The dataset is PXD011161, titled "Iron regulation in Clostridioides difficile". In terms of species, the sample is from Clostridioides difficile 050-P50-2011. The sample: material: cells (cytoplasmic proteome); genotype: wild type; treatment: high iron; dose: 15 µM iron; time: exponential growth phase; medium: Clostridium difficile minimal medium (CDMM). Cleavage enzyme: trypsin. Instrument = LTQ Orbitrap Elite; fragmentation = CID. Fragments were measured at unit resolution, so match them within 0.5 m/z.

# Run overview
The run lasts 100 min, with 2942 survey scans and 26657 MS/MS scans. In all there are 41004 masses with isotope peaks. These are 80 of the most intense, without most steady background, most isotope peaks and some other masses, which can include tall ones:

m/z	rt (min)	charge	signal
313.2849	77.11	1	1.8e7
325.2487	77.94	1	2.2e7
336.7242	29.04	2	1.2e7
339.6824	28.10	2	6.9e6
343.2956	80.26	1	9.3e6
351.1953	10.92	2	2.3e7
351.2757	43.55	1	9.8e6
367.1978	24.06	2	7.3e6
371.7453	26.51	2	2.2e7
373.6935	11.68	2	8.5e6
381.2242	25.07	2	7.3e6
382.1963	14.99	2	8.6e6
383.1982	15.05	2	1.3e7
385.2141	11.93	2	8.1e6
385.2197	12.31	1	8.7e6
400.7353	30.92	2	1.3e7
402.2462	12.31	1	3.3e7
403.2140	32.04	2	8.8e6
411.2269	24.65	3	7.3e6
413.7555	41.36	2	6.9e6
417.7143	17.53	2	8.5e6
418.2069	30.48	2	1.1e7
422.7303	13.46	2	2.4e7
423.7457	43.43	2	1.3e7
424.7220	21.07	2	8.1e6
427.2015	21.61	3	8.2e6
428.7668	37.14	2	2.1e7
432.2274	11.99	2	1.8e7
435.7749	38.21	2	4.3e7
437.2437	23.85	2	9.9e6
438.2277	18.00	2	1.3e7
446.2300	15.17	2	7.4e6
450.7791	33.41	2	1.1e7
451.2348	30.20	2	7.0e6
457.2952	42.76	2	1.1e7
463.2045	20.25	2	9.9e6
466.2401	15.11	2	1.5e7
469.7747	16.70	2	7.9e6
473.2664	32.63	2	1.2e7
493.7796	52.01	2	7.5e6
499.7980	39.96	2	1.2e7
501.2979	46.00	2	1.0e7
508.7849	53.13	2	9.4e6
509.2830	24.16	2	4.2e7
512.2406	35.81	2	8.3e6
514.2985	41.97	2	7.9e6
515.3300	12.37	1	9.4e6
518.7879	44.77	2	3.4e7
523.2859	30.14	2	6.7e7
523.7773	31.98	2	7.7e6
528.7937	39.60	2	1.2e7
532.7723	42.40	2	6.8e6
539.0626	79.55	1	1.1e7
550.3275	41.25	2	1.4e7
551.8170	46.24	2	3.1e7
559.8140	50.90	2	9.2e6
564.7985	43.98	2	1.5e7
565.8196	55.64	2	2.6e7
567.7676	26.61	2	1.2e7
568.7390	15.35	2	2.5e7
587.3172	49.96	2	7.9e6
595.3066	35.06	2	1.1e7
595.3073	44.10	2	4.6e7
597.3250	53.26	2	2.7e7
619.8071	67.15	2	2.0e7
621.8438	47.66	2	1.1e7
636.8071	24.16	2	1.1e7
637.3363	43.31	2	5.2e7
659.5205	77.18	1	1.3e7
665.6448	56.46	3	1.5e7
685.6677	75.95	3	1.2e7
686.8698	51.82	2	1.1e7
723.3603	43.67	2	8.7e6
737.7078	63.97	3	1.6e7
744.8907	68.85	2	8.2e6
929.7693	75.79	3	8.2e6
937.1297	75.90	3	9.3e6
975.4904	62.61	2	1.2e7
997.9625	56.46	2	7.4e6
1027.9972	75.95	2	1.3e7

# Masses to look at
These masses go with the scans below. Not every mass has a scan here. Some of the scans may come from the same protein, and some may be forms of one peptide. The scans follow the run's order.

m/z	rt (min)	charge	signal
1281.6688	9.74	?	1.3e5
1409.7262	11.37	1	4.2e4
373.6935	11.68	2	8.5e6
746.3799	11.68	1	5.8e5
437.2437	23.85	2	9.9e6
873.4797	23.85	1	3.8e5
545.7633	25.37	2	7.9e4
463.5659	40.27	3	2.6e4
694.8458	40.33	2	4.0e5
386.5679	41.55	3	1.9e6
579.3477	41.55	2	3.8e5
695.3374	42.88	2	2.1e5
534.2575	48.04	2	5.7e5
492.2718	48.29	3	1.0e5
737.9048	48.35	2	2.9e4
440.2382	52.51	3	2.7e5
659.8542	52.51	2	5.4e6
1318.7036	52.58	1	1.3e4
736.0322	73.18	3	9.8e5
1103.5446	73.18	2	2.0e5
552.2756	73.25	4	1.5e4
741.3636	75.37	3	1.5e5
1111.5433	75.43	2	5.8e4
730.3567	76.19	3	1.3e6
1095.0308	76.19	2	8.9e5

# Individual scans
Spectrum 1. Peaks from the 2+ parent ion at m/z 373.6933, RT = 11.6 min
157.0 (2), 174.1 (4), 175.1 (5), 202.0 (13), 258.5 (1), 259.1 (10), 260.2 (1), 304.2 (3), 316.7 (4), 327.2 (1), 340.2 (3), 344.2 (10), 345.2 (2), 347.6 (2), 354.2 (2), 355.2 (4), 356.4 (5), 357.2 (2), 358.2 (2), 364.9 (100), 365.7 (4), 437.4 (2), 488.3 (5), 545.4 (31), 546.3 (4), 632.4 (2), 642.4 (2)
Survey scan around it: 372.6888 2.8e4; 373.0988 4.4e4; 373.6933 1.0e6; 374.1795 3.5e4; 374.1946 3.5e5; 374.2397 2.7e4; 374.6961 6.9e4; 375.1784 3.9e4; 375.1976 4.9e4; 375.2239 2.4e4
Fragment matches: y1 (175.1) | y2 (304.2) | y4 (488.3) | y5 (545.4) | y6++ (316.7) | b2 (202.0) | b3 (259.1) | y1-H2O (157.0) | b4-H2O (354.2) | b4-NH3 (355.2) | a2 (174.1) | a4 (344.2) | prec-H2O++ (364.9) | y5 isotope (546.3)
Sequences that fit:
1) NSGIAER, probability 99%

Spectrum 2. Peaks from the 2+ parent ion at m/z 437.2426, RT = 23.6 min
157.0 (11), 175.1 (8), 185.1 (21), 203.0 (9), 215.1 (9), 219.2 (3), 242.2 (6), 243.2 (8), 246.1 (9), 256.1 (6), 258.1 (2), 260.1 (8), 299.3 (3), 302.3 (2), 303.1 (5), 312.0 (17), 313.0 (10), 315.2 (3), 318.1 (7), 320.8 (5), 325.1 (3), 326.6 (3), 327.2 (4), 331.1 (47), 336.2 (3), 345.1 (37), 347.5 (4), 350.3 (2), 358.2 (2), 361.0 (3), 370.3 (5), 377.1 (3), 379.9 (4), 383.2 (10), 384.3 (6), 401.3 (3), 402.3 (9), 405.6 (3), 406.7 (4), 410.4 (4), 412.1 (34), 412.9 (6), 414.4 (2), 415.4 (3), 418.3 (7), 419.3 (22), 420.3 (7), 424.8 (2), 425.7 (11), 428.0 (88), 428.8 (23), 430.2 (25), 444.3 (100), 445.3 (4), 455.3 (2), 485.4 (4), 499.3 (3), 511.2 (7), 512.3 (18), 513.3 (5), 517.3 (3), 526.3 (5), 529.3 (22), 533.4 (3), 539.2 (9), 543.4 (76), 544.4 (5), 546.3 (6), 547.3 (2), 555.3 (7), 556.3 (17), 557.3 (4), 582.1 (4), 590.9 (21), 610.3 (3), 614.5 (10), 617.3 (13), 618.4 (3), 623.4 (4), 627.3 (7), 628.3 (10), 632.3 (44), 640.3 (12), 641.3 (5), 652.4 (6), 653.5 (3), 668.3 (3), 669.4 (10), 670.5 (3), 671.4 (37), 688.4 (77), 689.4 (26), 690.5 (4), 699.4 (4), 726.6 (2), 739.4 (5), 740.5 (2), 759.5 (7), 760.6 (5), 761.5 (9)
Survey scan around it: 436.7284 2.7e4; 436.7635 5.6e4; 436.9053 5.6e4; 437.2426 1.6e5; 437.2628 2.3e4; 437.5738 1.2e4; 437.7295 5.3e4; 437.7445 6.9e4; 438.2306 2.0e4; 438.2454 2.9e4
Fragment matches: y1 (175.1) | y2 (246.1) | y3 (345.1) | y4 (444.3) | y5 (543.4) | y6 (614.5) | y7 (671.4) | b2 (203.0) | b3 (260.1) | b4 (331.1) | b5 (430.2) | b6 (529.3) | b7 (628.3) | b8 (699.4) | y1-H2O (157.0) | y3-H2O (327.2) | y5-NH3 (526.3) | b2-H2O (185.1) | b3-H2O (242.2) | b5-H2O (412.1) | b6-H2O (511.2) | b7-H2O (610.3) | prec-H2O++ (428.0) | y4 isotope (445.3) | y5 isotope (544.4)
Sequences that fit:
1) DSGAVVVAR, probability 99%

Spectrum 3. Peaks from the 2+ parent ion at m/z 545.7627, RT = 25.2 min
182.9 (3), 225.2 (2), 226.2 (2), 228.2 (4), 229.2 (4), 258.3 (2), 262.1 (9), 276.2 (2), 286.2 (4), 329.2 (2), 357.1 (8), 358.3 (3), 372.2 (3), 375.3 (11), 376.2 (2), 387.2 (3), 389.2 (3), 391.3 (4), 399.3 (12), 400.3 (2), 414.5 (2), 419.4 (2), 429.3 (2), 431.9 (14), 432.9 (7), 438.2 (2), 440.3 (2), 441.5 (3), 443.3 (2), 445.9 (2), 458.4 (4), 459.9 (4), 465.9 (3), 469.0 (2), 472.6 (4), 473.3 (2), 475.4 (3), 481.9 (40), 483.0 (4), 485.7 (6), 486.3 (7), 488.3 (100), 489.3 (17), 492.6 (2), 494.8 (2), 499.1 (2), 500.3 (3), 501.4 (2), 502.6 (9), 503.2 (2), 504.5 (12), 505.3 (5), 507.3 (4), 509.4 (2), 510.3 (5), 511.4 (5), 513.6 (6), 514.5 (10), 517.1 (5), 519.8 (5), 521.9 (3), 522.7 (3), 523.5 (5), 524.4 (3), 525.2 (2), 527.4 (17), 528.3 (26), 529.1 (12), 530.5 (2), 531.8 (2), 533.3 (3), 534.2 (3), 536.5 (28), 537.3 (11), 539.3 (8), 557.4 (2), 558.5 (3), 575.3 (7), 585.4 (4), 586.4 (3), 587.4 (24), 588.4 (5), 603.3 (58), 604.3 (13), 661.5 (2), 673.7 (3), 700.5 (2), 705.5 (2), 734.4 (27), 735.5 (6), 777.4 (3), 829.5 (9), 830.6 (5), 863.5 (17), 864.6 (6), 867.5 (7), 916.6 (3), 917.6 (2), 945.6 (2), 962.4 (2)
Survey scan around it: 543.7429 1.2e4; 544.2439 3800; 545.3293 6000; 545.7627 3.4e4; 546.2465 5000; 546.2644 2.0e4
Fragment matches: y2 (262.1) | y3 (391.3) | y4 (488.3) | y5 (587.4) | y6 (734.4) | y7 (863.5) | y8++ (481.9) | b3 (228.2) | b6 (603.3) | b7 (700.5) | b8 (829.5) | b9 (916.6) | b5-H2O (486.3) | b6-H2O (585.4) | y4 isotope (489.3) | y5 isotope (588.4) | b6 isotope (604.3) | y6 isotope (735.5) | b8 isotope (830.6) | y7 isotope (864.6) | b9 isotope (917.6)
Sequences that fit:
1) GAVEM(ox)VPESR, probability 99%

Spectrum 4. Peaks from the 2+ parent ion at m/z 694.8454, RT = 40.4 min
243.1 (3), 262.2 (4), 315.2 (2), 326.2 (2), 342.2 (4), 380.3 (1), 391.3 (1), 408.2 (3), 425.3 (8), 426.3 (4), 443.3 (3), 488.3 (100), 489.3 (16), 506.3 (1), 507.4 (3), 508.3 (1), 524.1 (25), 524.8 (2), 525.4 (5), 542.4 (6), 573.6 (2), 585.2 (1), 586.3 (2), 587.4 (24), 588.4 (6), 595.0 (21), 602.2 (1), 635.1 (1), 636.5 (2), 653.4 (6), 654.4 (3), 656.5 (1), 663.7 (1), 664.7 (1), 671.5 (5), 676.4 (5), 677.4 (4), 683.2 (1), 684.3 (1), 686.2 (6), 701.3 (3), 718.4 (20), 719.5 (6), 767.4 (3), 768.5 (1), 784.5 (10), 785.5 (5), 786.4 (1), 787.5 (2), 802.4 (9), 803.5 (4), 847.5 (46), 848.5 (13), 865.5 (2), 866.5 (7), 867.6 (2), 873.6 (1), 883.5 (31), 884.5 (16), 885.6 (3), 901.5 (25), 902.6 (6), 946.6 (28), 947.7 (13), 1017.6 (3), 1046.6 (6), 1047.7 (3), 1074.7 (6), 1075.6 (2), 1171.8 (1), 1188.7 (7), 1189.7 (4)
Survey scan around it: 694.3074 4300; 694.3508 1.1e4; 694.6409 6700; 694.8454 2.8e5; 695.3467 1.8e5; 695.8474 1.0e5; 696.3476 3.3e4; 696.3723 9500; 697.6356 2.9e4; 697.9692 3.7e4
Compared with scan 3, the neutral mass is about 298.17 Da heavier. Recurring here: scan 3's y2, y3, y4 and y5. Shifted by that mass: that scan's b6 to 901.5 (b9 here).
Fragment matches: y2 (262.2) | y3 (391.3) | y4 (488.3) | y5 (587.4) | y6 (718.4) | y7 (847.5) | y8 (946.6) | y9 (1017.6) | y10 (1074.7) | y11 (1188.7) | y11++ (595.0) | b5 (443.3) | b6 (542.4) | b7 (671.5) | b8 (802.4) | b9 (901.5) | y6-NH3 (701.3) | b5-H2O (425.3) | b6-NH3 (525.4) | b7-H2O (653.4) | b8-H2O (784.5) | b9-H2O (883.5) | y4 isotope (489.3) | y5 isotope (588.4) | y6 isotope (719.5) | b8 isotope (803.5) | y7 isotope (848.5) | b9 isotope (902.6) | y8 isotope (947.7) | y10 isotope (1075.6) | y11 isotope (1189.7)
Sequences that fit:
1) TVNGAVEMVPESR, probability 99%

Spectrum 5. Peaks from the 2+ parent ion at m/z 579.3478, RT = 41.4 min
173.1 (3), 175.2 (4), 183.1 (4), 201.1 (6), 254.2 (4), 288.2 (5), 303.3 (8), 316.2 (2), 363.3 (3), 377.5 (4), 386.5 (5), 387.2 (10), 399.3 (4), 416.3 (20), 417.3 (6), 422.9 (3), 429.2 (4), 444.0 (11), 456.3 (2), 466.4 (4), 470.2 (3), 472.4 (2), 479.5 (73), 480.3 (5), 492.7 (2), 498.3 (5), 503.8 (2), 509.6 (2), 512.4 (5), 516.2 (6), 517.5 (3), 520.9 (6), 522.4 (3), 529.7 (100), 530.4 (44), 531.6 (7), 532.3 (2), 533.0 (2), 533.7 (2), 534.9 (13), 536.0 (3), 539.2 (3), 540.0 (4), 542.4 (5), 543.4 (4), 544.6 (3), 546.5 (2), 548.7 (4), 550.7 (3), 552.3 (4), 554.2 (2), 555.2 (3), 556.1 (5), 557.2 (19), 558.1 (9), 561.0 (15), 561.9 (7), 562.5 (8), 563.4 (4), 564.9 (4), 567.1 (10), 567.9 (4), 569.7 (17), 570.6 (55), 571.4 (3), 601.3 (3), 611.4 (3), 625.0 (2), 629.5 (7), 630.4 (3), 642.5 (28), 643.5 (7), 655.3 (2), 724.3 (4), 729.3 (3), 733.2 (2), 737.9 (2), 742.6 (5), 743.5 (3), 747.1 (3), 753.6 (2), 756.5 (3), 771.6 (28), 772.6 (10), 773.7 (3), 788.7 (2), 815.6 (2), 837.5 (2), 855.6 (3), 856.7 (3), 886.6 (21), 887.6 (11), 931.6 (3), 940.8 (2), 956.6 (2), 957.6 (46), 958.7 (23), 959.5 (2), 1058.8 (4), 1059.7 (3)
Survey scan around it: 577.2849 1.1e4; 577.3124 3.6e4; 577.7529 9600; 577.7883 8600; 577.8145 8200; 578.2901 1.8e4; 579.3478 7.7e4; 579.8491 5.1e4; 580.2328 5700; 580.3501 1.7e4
Fragment matches: y1 (175.2) | y2 (303.3) | y3 (416.3) | y5 (642.5) | y6 (771.6) | y7 (886.6) | y7++ (444.0) | y8 (957.6) | y8++ (479.5) | y9++ (529.7) | b2 (201.1) | b4 (387.2) | b5 (516.2) | b8 (855.6) | y3-NH3 (399.3) | y4-NH3 (512.4) | y6-H2O (753.6) | b2-H2O (183.1) | b3-H2O (254.2) | b5-H2O (498.3) | b8-H2O (837.5) | a2 (173.1) | prec-H2O++ (570.6) | y3 isotope (417.3) | y5 isotope (643.5) | y6 isotope (772.6) | y7 isotope (887.6) | y8 isotope (958.7)
Sequences that fit:
1) VTADEIIIKR, probability 99%

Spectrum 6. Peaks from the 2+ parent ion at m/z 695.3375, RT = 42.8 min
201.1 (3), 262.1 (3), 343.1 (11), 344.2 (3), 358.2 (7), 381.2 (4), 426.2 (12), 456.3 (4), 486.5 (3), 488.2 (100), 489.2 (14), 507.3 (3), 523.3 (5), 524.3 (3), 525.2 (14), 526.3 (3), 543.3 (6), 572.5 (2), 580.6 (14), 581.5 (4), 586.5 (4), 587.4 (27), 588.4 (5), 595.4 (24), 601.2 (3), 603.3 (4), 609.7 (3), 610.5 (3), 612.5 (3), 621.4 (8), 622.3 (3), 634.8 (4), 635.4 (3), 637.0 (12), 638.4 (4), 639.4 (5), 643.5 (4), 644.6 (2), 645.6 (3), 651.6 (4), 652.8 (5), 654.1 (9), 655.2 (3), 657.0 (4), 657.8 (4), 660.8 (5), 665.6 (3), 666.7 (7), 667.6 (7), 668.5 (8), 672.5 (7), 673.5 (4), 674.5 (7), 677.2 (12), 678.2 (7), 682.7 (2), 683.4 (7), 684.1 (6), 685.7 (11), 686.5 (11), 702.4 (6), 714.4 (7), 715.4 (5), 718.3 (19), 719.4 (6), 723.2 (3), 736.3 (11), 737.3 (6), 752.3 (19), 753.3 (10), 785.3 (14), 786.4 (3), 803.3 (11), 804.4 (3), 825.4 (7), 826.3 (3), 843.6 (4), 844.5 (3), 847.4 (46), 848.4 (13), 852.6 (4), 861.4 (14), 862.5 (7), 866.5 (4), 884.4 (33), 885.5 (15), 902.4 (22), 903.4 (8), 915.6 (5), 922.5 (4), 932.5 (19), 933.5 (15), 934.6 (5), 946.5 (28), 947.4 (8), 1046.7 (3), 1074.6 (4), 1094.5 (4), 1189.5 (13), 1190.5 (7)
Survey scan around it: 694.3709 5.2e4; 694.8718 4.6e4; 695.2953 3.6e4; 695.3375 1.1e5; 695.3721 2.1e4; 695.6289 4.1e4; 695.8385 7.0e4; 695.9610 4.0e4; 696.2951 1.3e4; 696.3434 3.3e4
Relative to scan 4, the neutral mass is about 0.98 Da heavier. The peaks in common include that scan's y2, y4, y5, y6, y7, y8, y10 and y11++.
Fragment matches: y2 (262.1) | y4 (488.2) | y5 (587.4) | y6 (718.3) | y7 (847.4) | y8 (946.5) | y10 (1074.6) | y11 (1189.5) | y11++ (595.4) | b2 (201.1) | b6 (543.3) | b8 (803.3) | b9 (902.4) | b5-H2O (426.2) | b6-H2O (525.2) | b8-H2O (785.3) | b9-H2O (884.4) | y4 isotope (489.2) | y5 isotope (588.4) | y6 isotope (719.4) | b8 isotope (804.4) | y7 isotope (848.4) | b9-H2O isotope (885.5) | b9 isotope (903.4) | y8 isotope (947.4) | y11 isotope (1190.5)
Sequences that fit:
1) TVN(deam)GAVEMVPESR, probability 98%

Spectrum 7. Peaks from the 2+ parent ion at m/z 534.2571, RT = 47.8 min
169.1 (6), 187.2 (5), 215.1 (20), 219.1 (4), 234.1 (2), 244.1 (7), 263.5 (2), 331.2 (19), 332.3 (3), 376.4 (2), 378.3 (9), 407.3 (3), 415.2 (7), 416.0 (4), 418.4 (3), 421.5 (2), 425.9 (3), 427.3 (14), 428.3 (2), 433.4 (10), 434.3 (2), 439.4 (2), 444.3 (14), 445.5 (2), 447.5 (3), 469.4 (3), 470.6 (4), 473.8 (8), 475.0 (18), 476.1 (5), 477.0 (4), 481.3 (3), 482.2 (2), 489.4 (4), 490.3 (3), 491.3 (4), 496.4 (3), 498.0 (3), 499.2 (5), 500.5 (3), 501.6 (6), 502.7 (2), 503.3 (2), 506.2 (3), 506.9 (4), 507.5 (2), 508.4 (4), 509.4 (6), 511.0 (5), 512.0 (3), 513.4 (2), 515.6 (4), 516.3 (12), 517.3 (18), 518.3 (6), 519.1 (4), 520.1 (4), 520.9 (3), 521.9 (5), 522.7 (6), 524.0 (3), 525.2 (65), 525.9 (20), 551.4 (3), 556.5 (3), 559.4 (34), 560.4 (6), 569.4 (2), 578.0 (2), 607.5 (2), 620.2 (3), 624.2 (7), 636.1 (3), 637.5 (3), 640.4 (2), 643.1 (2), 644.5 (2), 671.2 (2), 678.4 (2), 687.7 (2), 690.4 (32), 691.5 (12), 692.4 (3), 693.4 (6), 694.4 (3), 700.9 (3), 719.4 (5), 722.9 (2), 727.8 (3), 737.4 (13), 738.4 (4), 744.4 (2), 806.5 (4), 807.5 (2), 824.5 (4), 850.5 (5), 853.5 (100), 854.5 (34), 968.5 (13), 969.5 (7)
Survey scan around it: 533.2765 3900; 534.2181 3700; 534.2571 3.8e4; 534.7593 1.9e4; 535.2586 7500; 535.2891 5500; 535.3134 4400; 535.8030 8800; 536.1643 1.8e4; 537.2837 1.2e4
Fragment matches: y2 (244.1) | y3 (331.2) | y4 (444.3) | y5 (559.4) | y6 (690.4) | y7 (853.5) | y8 (968.5) | b2 (215.1) | b3 (378.3) | b4 (509.4) | b5 (624.2) | b6 (737.4) | b7 (824.5) | b4-H2O (491.3) | b6-H2O (719.4) | b7-H2O (806.5) | a2 (187.2) | y4-NH3 or y7++ (427.3) | prec-H2O++ (525.2) | y4 isotope (445.5) | y5 isotope (560.4) | y6 isotope (691.5) | b6 isotope (738.4) | b7-H2O isotope (807.5) | y7 isotope (854.5) | y8 isotope (969.5)
Sequences that fit:
1) VDYMDISPK, probability 99%

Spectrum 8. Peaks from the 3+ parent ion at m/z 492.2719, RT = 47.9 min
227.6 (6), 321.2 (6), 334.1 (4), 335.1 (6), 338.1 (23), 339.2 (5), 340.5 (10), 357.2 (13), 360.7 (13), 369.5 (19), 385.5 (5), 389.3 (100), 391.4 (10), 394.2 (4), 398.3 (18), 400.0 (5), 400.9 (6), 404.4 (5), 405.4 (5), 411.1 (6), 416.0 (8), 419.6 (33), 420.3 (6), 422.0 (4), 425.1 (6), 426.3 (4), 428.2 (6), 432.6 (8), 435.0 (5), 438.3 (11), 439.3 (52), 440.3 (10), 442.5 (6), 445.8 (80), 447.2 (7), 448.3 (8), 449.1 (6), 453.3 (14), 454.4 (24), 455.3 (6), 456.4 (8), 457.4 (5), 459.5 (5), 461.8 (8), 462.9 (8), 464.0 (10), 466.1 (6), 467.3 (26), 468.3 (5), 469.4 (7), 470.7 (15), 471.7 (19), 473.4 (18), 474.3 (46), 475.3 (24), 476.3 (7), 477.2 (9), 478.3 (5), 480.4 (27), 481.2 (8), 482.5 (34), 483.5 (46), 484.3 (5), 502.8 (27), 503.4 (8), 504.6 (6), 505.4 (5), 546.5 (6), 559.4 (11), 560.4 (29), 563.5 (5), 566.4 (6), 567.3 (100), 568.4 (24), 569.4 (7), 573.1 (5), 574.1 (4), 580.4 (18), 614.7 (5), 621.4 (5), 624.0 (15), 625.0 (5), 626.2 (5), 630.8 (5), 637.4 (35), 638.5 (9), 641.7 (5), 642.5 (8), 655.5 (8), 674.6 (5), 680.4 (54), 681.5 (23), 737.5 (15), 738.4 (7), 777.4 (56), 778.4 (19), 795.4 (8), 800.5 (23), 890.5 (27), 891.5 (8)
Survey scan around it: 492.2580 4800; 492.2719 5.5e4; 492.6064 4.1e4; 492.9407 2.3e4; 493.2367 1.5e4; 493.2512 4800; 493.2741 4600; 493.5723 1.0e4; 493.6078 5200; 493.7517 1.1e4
Fragment matches: y2 (338.1) | y3 (467.3) | y4 (580.4) | y5 (637.4) | y7 (795.4) | y7++ (398.3) | b3 (357.2) | b5 (567.3) | b6 (680.4) | b7 (737.5) | b7++ (369.5) | b8++ (419.6) | b9++ (448.3) | y8-H2O (890.5) | b9-H2O++ (439.3) | y3 isotope (468.3) | b5 isotope (568.4) | y5 isotope (638.5) | b6 isotope (681.5) | y8-H2O isotope (891.5)
Sequences that fit:
1) REAPIIGTGIEYR, probability 99%

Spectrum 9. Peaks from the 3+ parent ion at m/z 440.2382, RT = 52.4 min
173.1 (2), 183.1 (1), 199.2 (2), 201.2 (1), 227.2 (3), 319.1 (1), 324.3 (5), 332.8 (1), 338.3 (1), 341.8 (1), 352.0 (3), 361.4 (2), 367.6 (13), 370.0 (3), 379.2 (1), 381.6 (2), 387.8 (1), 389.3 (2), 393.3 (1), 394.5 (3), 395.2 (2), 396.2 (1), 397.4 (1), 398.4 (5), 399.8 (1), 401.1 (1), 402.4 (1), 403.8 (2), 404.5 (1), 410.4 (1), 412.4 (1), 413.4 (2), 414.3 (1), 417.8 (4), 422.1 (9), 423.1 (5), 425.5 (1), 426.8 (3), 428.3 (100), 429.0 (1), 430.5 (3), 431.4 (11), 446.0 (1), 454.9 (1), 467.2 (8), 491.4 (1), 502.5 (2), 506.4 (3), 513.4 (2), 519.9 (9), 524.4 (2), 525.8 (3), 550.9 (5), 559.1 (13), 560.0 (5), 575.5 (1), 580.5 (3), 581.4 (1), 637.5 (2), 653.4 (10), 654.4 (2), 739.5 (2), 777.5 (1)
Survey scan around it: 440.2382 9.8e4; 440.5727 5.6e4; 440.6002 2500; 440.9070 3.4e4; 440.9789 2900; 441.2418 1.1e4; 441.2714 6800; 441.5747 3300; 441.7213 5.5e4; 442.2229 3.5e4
Relative to scan 8, this peptide measures about 156.10 Da lighter. The peaks in common include scan 8's y3, y5 and y7++.
Fragment matches: y3 (467.2) | y5 (637.5) | y7++ (398.4) | b9++ (426.8) | b5-H2O (506.4) | b9-H2O++ (417.8)
Sequences that fit:
1) EAPIIGTGIEYR, probability 90%

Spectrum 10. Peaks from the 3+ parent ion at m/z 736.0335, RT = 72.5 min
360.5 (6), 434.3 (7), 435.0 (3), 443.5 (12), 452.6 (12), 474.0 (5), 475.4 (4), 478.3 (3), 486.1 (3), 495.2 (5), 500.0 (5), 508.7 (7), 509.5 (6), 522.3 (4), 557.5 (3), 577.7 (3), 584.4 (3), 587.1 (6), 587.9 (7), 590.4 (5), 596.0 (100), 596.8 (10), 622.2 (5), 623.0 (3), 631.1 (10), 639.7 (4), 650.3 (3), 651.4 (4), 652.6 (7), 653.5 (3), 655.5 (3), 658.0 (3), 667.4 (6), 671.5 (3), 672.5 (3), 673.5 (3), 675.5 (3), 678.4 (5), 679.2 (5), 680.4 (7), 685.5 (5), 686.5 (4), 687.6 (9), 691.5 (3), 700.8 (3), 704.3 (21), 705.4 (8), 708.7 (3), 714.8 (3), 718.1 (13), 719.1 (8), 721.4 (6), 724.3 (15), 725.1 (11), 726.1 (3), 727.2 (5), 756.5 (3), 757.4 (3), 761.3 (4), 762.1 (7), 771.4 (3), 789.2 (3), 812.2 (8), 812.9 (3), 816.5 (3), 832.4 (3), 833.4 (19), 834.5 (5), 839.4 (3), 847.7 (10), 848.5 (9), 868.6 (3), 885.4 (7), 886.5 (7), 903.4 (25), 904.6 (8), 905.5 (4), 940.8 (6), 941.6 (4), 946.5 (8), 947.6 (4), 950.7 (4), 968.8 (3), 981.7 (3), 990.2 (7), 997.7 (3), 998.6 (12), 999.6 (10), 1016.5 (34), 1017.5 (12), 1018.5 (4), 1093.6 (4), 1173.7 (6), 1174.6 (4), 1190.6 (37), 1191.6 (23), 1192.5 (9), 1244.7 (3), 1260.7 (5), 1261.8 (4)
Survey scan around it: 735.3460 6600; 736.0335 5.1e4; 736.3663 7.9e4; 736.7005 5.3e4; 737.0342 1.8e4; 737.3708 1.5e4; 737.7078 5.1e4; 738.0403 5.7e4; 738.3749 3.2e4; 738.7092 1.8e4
Fragment matches: y5 (590.4) | y6 (704.3) | y7 (833.4) | y8 (946.5) | y9 (1093.6) | y10 (1190.6) | y10++ (596.0) | y13++ (761.3) | y15++ (847.7) | b6 (584.4) | b8 (756.5) | b9 (903.4) | b12 (1260.7) | b12++ (631.1) | b13++ (687.6) | b7-H2O (667.4) | b9-H2O (885.4) | b10-H2O (998.6) | b10 or b19++ (1016.5) | y6 isotope (705.4) | y7 isotope (834.5) | b9 isotope (904.6) | y8 isotope (947.6) | y10 isotope (1191.6) | b12 isotope (1261.8)
Sequences that fit:
1) QVVSVATAM(ox)IPFLENDDANR, probability 99%

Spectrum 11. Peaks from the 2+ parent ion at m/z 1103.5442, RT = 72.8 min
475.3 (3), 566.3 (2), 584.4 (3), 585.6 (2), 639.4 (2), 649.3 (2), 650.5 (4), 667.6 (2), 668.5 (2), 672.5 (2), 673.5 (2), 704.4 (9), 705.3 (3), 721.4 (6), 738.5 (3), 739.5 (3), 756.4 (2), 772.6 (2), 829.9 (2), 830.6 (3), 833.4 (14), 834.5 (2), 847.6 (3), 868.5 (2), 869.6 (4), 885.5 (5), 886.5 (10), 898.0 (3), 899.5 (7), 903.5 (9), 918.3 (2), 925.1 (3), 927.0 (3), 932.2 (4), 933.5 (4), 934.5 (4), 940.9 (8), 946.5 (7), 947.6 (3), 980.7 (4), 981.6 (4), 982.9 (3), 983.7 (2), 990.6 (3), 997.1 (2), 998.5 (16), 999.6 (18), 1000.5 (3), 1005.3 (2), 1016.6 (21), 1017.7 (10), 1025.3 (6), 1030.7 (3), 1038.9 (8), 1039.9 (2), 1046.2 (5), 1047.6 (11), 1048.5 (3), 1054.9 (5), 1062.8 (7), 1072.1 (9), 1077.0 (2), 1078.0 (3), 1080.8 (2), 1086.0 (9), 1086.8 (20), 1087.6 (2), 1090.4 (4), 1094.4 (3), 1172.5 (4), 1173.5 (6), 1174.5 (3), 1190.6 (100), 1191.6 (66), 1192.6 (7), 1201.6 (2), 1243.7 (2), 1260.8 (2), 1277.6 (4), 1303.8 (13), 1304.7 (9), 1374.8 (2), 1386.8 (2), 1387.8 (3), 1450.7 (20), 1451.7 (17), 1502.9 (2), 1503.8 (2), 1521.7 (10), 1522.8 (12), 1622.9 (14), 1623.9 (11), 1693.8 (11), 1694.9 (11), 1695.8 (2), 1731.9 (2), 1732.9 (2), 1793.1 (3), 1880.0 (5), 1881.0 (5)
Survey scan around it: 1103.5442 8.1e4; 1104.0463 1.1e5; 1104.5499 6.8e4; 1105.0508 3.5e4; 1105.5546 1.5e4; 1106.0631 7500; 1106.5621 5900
The same neutral mass as scan 10, at another charge and at about the same time. Shared peaks include scan 10's b8, b9, b12, y6, y7, y8, y10 and y15++.
Fragment matches: y4 (475.3) | y6 (704.4) | y7 (833.4) | y8 (946.5) | y10 (1190.6) | y11 (1303.8) | y12 (1450.7) | y13 (1521.7) | y14 (1622.9) | y15 (1693.8) | y15++ (847.6) | y17 (1880.0) | y17++ (940.9) | b6 (584.4) | b8 (756.4) | b9 (903.5) | b10 (1016.6) | b12 (1260.8) | b14 (1502.9) | b16 (1731.9) | y10-H2O (1172.5) | y10-NH3 (1173.5) | b7-H2O (667.6) | b7-NH3 (668.5) | b8-H2O (738.5) | b8-NH3 (739.5) | b9-H2O (885.5) | b9-NH3 (886.5) | b10-H2O (998.5) | b10-NH3 (999.6) | b12-NH3 (1243.7) | y6 isotope (705.3) | y7 isotope (834.5) | y8 isotope (947.6) | b10-NH3 isotope (1000.5) | b10 isotope (1017.7) | y10-NH3 isotope (1174.5) | y10 isotope (1191.6) | y11 isotope (1304.7) | y12 isotope (1451.7) | y13 isotope (1522.8) | y14 isotope (1623.9) | y15 isotope (1694.9) | b16 isotope (1732.9) | y17 isotope (1881.0)
Sequences that fit:
1) QVVSVATAM(ox)IPFLENDDANR, probability 99%

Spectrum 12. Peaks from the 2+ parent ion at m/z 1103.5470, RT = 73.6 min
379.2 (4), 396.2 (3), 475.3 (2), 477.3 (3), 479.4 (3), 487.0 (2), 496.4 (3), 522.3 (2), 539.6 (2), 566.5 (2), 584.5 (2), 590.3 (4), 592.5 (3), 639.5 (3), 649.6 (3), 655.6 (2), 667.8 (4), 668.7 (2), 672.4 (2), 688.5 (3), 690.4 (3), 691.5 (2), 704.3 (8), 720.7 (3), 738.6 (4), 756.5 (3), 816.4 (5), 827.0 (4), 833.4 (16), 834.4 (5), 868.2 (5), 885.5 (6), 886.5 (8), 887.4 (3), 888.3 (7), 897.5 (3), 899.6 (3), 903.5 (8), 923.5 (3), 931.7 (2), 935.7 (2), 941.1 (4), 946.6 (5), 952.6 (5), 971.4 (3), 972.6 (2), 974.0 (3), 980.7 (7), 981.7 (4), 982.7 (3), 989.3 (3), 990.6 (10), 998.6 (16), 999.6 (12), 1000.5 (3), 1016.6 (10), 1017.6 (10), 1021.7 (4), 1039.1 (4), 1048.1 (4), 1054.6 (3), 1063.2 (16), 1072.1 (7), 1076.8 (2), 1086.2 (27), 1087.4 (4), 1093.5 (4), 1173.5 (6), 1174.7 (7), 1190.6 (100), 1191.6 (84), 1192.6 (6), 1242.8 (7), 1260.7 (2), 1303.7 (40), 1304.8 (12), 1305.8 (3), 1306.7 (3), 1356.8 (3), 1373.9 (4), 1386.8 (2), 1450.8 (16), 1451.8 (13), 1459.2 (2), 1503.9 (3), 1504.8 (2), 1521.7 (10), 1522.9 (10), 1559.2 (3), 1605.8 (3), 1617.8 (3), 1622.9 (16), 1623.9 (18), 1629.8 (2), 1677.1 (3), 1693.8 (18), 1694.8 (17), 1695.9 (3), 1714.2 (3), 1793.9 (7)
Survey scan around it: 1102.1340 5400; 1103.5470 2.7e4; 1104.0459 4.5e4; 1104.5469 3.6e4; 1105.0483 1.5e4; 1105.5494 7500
The same neutral mass as scan 10, in a different charge state. Shared peaks include scan 10's b8, b9, b12, y5, y6, y7, y9 and y10.
Fragment matches: y4 (475.3) | y5 (590.3) | y6 (704.3) | y7 (833.4) | y9 (1093.5) | y10 (1190.6) | y11 (1303.7) | y12 (1450.8) | y13 (1521.7) | y14 (1622.9) | y15 (1693.8) | b6 (584.5) | b8 (756.5) | b9 (903.5) | b10 (1016.6) | b12 (1260.7) | b13 (1373.9) | y7-NH3 (816.4) | y10-NH3 (1173.5) | y14-NH3 (1605.8) | b4-H2O (396.2) | b5-NH3 (496.4) | b6-H2O (566.5) | b8-H2O (738.6) | b9-H2O (885.5) | b9-NH3 (886.5) | b10-H2O (998.6) | b12-H2O (1242.8) | b13-NH3 (1356.8) | y7 isotope (834.4) | b9-NH3 isotope (887.4) | y10 isotope (1191.6) | y11 isotope (1304.8) | y12 isotope (1451.8) | y13 isotope (1522.9) | y14 isotope (1623.9) | y15 isotope (1694.8)
Sequences that fit:
1) QVVSVATAM(ox)IPFLENDDANR, probability 99%

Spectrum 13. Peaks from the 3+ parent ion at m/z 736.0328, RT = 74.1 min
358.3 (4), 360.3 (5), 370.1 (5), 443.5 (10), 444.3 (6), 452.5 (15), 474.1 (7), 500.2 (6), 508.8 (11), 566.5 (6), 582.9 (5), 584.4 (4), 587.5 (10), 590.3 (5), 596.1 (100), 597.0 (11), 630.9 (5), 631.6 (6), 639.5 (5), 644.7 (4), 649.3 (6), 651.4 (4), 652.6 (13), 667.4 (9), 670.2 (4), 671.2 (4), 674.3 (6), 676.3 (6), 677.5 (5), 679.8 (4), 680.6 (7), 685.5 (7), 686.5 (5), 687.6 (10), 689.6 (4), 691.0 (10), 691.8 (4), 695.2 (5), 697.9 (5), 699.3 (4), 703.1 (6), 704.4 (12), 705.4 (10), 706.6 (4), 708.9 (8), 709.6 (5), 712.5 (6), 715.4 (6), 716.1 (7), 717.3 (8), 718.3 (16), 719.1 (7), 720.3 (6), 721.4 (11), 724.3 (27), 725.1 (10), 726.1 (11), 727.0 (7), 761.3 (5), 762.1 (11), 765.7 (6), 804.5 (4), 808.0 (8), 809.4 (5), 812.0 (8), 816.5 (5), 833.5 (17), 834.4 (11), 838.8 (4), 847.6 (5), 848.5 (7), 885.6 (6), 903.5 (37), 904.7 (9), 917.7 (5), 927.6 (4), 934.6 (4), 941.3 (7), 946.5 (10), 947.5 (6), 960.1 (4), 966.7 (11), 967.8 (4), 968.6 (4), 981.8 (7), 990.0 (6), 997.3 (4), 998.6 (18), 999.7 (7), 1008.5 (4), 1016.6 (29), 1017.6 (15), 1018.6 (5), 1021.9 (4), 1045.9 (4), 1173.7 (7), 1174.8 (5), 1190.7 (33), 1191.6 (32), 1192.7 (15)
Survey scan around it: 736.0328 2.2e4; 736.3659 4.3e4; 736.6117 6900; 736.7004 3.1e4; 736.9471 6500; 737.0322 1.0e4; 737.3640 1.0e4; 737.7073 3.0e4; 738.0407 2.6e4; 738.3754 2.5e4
Same precursor as scan 10, but 2 min later. Shared peaks include that scan's b13++, y5, y6, y7, y8, y10, y10++ and y15++.
Fragment matches: y3 (360.3) | y5 (590.3) | y6 (704.4) | y7 (833.5) | y8 (946.5) | y10 (1190.7) | y10++ (596.1) | y11++ (652.6) | y12++ (726.1) | y14++ (812.0) | y15++ (847.6) | b6 (584.4) | b7 (685.5) | b9 (903.5) | b9++ (452.5) | b10 (1016.6) | b10++ (508.8) | b13++ (687.6) | b6-H2O (566.5) | b7-H2O (667.4) | b9-H2O (885.6) | b10-H2O (998.6) | y7 isotope (834.4) | b9 isotope (904.7) | y8 isotope (947.5) | b10-H2O isotope (999.7) | b10 isotope (1017.6)
Sequences that fit:
1) QVVSVATAM(ox)IPFLENDDANR, probability 99%

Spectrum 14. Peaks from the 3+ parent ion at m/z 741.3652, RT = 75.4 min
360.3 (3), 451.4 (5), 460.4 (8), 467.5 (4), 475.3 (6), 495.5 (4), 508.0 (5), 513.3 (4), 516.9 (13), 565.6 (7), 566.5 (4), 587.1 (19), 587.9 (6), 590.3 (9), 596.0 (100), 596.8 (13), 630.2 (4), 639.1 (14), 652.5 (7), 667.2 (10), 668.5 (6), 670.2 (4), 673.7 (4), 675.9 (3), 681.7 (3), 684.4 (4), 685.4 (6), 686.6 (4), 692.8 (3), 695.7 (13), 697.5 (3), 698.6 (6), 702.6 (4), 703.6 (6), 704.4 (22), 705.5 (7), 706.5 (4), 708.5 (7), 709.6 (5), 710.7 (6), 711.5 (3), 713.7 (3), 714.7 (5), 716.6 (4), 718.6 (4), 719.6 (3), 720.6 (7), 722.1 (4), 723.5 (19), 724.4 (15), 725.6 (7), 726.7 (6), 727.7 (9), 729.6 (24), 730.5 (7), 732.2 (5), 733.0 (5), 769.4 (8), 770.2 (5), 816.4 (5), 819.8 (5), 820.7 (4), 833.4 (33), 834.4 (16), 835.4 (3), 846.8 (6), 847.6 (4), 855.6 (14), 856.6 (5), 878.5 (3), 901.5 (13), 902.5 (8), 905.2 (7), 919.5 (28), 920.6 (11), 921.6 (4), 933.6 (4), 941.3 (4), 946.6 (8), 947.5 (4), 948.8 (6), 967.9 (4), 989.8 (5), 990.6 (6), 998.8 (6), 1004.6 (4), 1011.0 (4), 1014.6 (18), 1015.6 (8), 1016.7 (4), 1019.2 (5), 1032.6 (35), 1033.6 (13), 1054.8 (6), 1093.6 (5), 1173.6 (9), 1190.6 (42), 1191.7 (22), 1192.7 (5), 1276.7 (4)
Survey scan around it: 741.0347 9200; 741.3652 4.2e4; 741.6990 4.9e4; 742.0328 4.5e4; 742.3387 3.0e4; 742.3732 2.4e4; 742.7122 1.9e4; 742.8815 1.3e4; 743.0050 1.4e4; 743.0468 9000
Against scan 12, the neutral mass is about 15.99 Da heavier. Shared peaks include that scan's y4, y5, y6, y7 and y10. Shifted by that mass: that scan's b9 to 919.5, b10 to 1032.6, b12 to 1276.7.
Fragment matches: y3 (360.3) | y4 (475.3) | y5 (590.3) | y6 (704.4) | y7 (833.4) | y8 (946.6) | y10 (1190.6) | y10++ (596.0) | y13++ (769.4) | y15++ (855.6) | b5 (513.3) | b7 (685.4) | b9 (919.5) | b9++ (460.4) | b10 (1032.6) | b10++ (516.9) | b12 (1276.7) | b12++ (639.1) | b13++ (695.7) | b9-H2O (901.5) | b10-H2O (1014.6) | y6 isotope (705.5) | y7 isotope (834.4) | b9-H2O isotope (902.5) | b9 isotope (920.6) | y8 isotope (947.5) | b10-H2O isotope (1015.6) | b10 isotope (1033.6) | y10 isotope (1191.7)
Sequences that fit:
1) QVVSVATAM(diox)IPFLENDDANR, probability 85%
2) something unlisted, probability 15%

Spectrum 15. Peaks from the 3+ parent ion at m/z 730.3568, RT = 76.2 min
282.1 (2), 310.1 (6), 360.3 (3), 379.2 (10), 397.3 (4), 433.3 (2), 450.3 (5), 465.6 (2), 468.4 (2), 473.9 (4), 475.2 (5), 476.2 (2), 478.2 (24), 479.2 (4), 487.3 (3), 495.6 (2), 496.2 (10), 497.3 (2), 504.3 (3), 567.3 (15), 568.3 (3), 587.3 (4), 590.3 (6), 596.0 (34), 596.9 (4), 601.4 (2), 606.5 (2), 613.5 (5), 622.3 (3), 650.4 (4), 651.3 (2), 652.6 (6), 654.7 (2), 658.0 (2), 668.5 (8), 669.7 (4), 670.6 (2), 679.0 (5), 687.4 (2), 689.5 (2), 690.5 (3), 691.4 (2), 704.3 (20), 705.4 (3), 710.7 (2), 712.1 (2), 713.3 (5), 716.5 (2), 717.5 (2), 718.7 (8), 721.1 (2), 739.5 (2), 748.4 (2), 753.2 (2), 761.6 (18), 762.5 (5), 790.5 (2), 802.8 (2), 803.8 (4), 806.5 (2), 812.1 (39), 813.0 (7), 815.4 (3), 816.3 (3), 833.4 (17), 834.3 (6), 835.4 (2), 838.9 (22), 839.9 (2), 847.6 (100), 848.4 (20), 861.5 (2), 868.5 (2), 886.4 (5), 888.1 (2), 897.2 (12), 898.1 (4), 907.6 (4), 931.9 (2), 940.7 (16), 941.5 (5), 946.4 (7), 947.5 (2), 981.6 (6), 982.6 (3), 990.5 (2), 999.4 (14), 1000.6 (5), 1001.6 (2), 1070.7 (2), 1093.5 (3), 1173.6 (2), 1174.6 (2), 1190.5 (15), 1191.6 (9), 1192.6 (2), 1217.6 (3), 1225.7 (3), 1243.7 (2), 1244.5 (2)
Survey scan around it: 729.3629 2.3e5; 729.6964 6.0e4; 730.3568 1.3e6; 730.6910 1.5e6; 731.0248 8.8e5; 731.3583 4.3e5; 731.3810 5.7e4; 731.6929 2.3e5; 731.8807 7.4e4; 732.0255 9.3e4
Against scan 11, this peptide measures about 17.03 Da lighter. The peaks in common include scan 11's y4, y6, y7, y8, y10, y15++ and y17++. Shifted by that mass: scan 11's b6 to 567.3, b9 to 886.4, b10 to 999.4, b12 to 1243.7.
Fragment matches: y3 (360.3) | y4 (475.2) | y5 (590.3) | y6 (704.3) | y7 (833.4) | y8 (946.4) | y9 (1093.5) | y10 (1190.5) | y10++ (596.0) | y13++ (761.6) | y14++ (812.1) | y15++ (847.6) | y16++ (897.2) | y17++ (940.7) | b3 (310.1) | b4 (397.3) | b5 (496.2) | b6 (567.3) | b9 (886.4) | b10 (999.4) | b12 (1243.7) | b12++ (622.3) | y7-NH3 (816.3) | b4-H2O (379.2) | b5-H2O (478.2) | y4 isotope (476.2) | b5 isotope (497.3) | b6 isotope (568.3) | y6 isotope (705.4) | y7 isotope (834.3) | y8 isotope (947.5) | b10 isotope (1000.6) | y10 isotope (1191.6) | b12 isotope (1244.5)
Sequences that fit:
1) (pyro)-QVVSVATAM(ox)IPFLENDDANR, probability 99%

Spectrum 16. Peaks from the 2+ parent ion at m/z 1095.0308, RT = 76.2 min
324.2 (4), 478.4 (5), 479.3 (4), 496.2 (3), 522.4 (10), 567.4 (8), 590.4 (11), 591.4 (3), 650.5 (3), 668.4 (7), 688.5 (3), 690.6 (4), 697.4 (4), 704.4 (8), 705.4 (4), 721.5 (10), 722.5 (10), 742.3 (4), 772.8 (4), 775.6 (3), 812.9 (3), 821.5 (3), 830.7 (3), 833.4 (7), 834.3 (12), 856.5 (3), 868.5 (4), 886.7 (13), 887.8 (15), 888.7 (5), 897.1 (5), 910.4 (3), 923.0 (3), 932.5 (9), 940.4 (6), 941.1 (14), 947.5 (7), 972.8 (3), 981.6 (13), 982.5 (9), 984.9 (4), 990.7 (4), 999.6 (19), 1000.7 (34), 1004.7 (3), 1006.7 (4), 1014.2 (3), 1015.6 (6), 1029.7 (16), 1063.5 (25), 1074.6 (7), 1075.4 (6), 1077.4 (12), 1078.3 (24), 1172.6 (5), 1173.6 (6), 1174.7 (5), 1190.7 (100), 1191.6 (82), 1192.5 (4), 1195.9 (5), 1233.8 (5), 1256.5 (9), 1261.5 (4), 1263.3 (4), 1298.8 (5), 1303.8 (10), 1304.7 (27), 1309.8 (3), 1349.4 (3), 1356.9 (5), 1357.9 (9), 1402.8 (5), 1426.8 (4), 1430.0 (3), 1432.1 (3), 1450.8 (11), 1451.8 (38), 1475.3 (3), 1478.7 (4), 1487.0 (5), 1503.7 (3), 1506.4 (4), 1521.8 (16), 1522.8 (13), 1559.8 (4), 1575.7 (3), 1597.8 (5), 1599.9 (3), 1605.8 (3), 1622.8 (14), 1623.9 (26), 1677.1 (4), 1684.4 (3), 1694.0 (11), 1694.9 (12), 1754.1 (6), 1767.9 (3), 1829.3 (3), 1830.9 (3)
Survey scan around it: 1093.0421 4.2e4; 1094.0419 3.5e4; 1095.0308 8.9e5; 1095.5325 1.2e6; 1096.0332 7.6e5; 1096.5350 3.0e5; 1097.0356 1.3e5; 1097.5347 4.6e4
Same neutral mass as scan 15, at another charge and at about the same time. The peaks in common include that scan's b6, b9, b10, y5, y6, y7, y10 and y16++.
Fragment matches: y5 (590.4) | y6 (704.4) | y7 (833.4) | y10 (1190.7) | y11 (1303.8) | y12 (1450.8) | y13 (1521.8) | y14 (1622.8) | y15 (1694.0) | y16++ (897.1) | b6 (567.4) | b7 (668.4) | b9 (886.7) | b10 (999.6) | b13 (1356.9) | b15 (1599.9) | y10-H2O (1172.6) | y10-NH3 (1173.6) | y13-H2O (1503.7) | y14-NH3 (1605.8) | b5-H2O (478.4) | b7-H2O (650.5) | b8-H2O (721.5) | b9-H2O (868.5) | b10-H2O (981.6) | y5 isotope (591.4) | y6 isotope (705.4) | b10-H2O isotope (982.5) | y10-NH3 isotope (1174.7) | y10 isotope (1191.6) | y13 isotope (1522.8) | y15 isotope (1694.9)
Sequences that fit:
1) (pyro)-QVVSVATAM(ox)IPFLENDDANR, probability 99%

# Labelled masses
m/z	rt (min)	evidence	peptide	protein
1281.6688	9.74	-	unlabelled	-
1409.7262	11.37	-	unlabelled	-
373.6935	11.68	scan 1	NSGIAER	rpoB
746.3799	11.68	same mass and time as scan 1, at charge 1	NSGIAER	rpoB
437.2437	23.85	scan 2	DSGAVVVAR	rpoB
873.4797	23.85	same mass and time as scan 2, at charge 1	DSGAVVVAR	rpoB
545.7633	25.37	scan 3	GAVEM(ox)VPESR	rpoB
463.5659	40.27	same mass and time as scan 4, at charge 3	TVNGAVEMVPESR	rpoB
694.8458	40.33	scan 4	TVNGAVEMVPESR	rpoB
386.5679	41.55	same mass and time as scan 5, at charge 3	VTADEIIIKR	rpoB
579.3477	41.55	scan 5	VTADEIIIKR	rpoB
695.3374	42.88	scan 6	TVN(deam)GAVEMVPESR	rpoB
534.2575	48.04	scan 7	VDYMDISPK	rpoB
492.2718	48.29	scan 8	REAPIIGTGIEYR	rpoB
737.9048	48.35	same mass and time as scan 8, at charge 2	REAPIIGTGIEYR	rpoB
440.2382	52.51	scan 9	EAPIIGTGIEYR	rpoB
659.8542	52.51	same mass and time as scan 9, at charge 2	EAPIIGTGIEYR	rpoB
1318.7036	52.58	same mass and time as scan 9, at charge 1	EAPIIGTGIEYR	rpoB
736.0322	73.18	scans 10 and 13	QVVSVATAM(ox)IPFLENDDANR	rpoB
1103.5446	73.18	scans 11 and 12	QVVSVATAM(ox)IPFLENDDANR	rpoB
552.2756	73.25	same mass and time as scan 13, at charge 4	QVVSVATAM(ox)IPFLENDDANR	rpoB
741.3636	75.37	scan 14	QVVSVATAM(diox)IPFLENDDANR	rpoB
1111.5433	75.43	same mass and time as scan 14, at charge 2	QVVSVATAM(diox)IPFLENDDANR	rpoB
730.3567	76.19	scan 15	(pyro)-QVVSVATAM(ox)IPFLENDDANR	rpoB
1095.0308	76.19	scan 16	(pyro)-QVVSVATAM(ox)IPFLENDDANR	rpoB

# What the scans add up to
- Scans 1, 2, 3, 4, 5, 6, 7, 8, 9, 10, 11, 12, 13, 14, 15 and 16: 9 peptides of DNA-directed RNA polymerase subunit beta (rpoB, Q18CF1). These scans cover residues 616-657, 674-686 and 690-715 of its 1238 residues.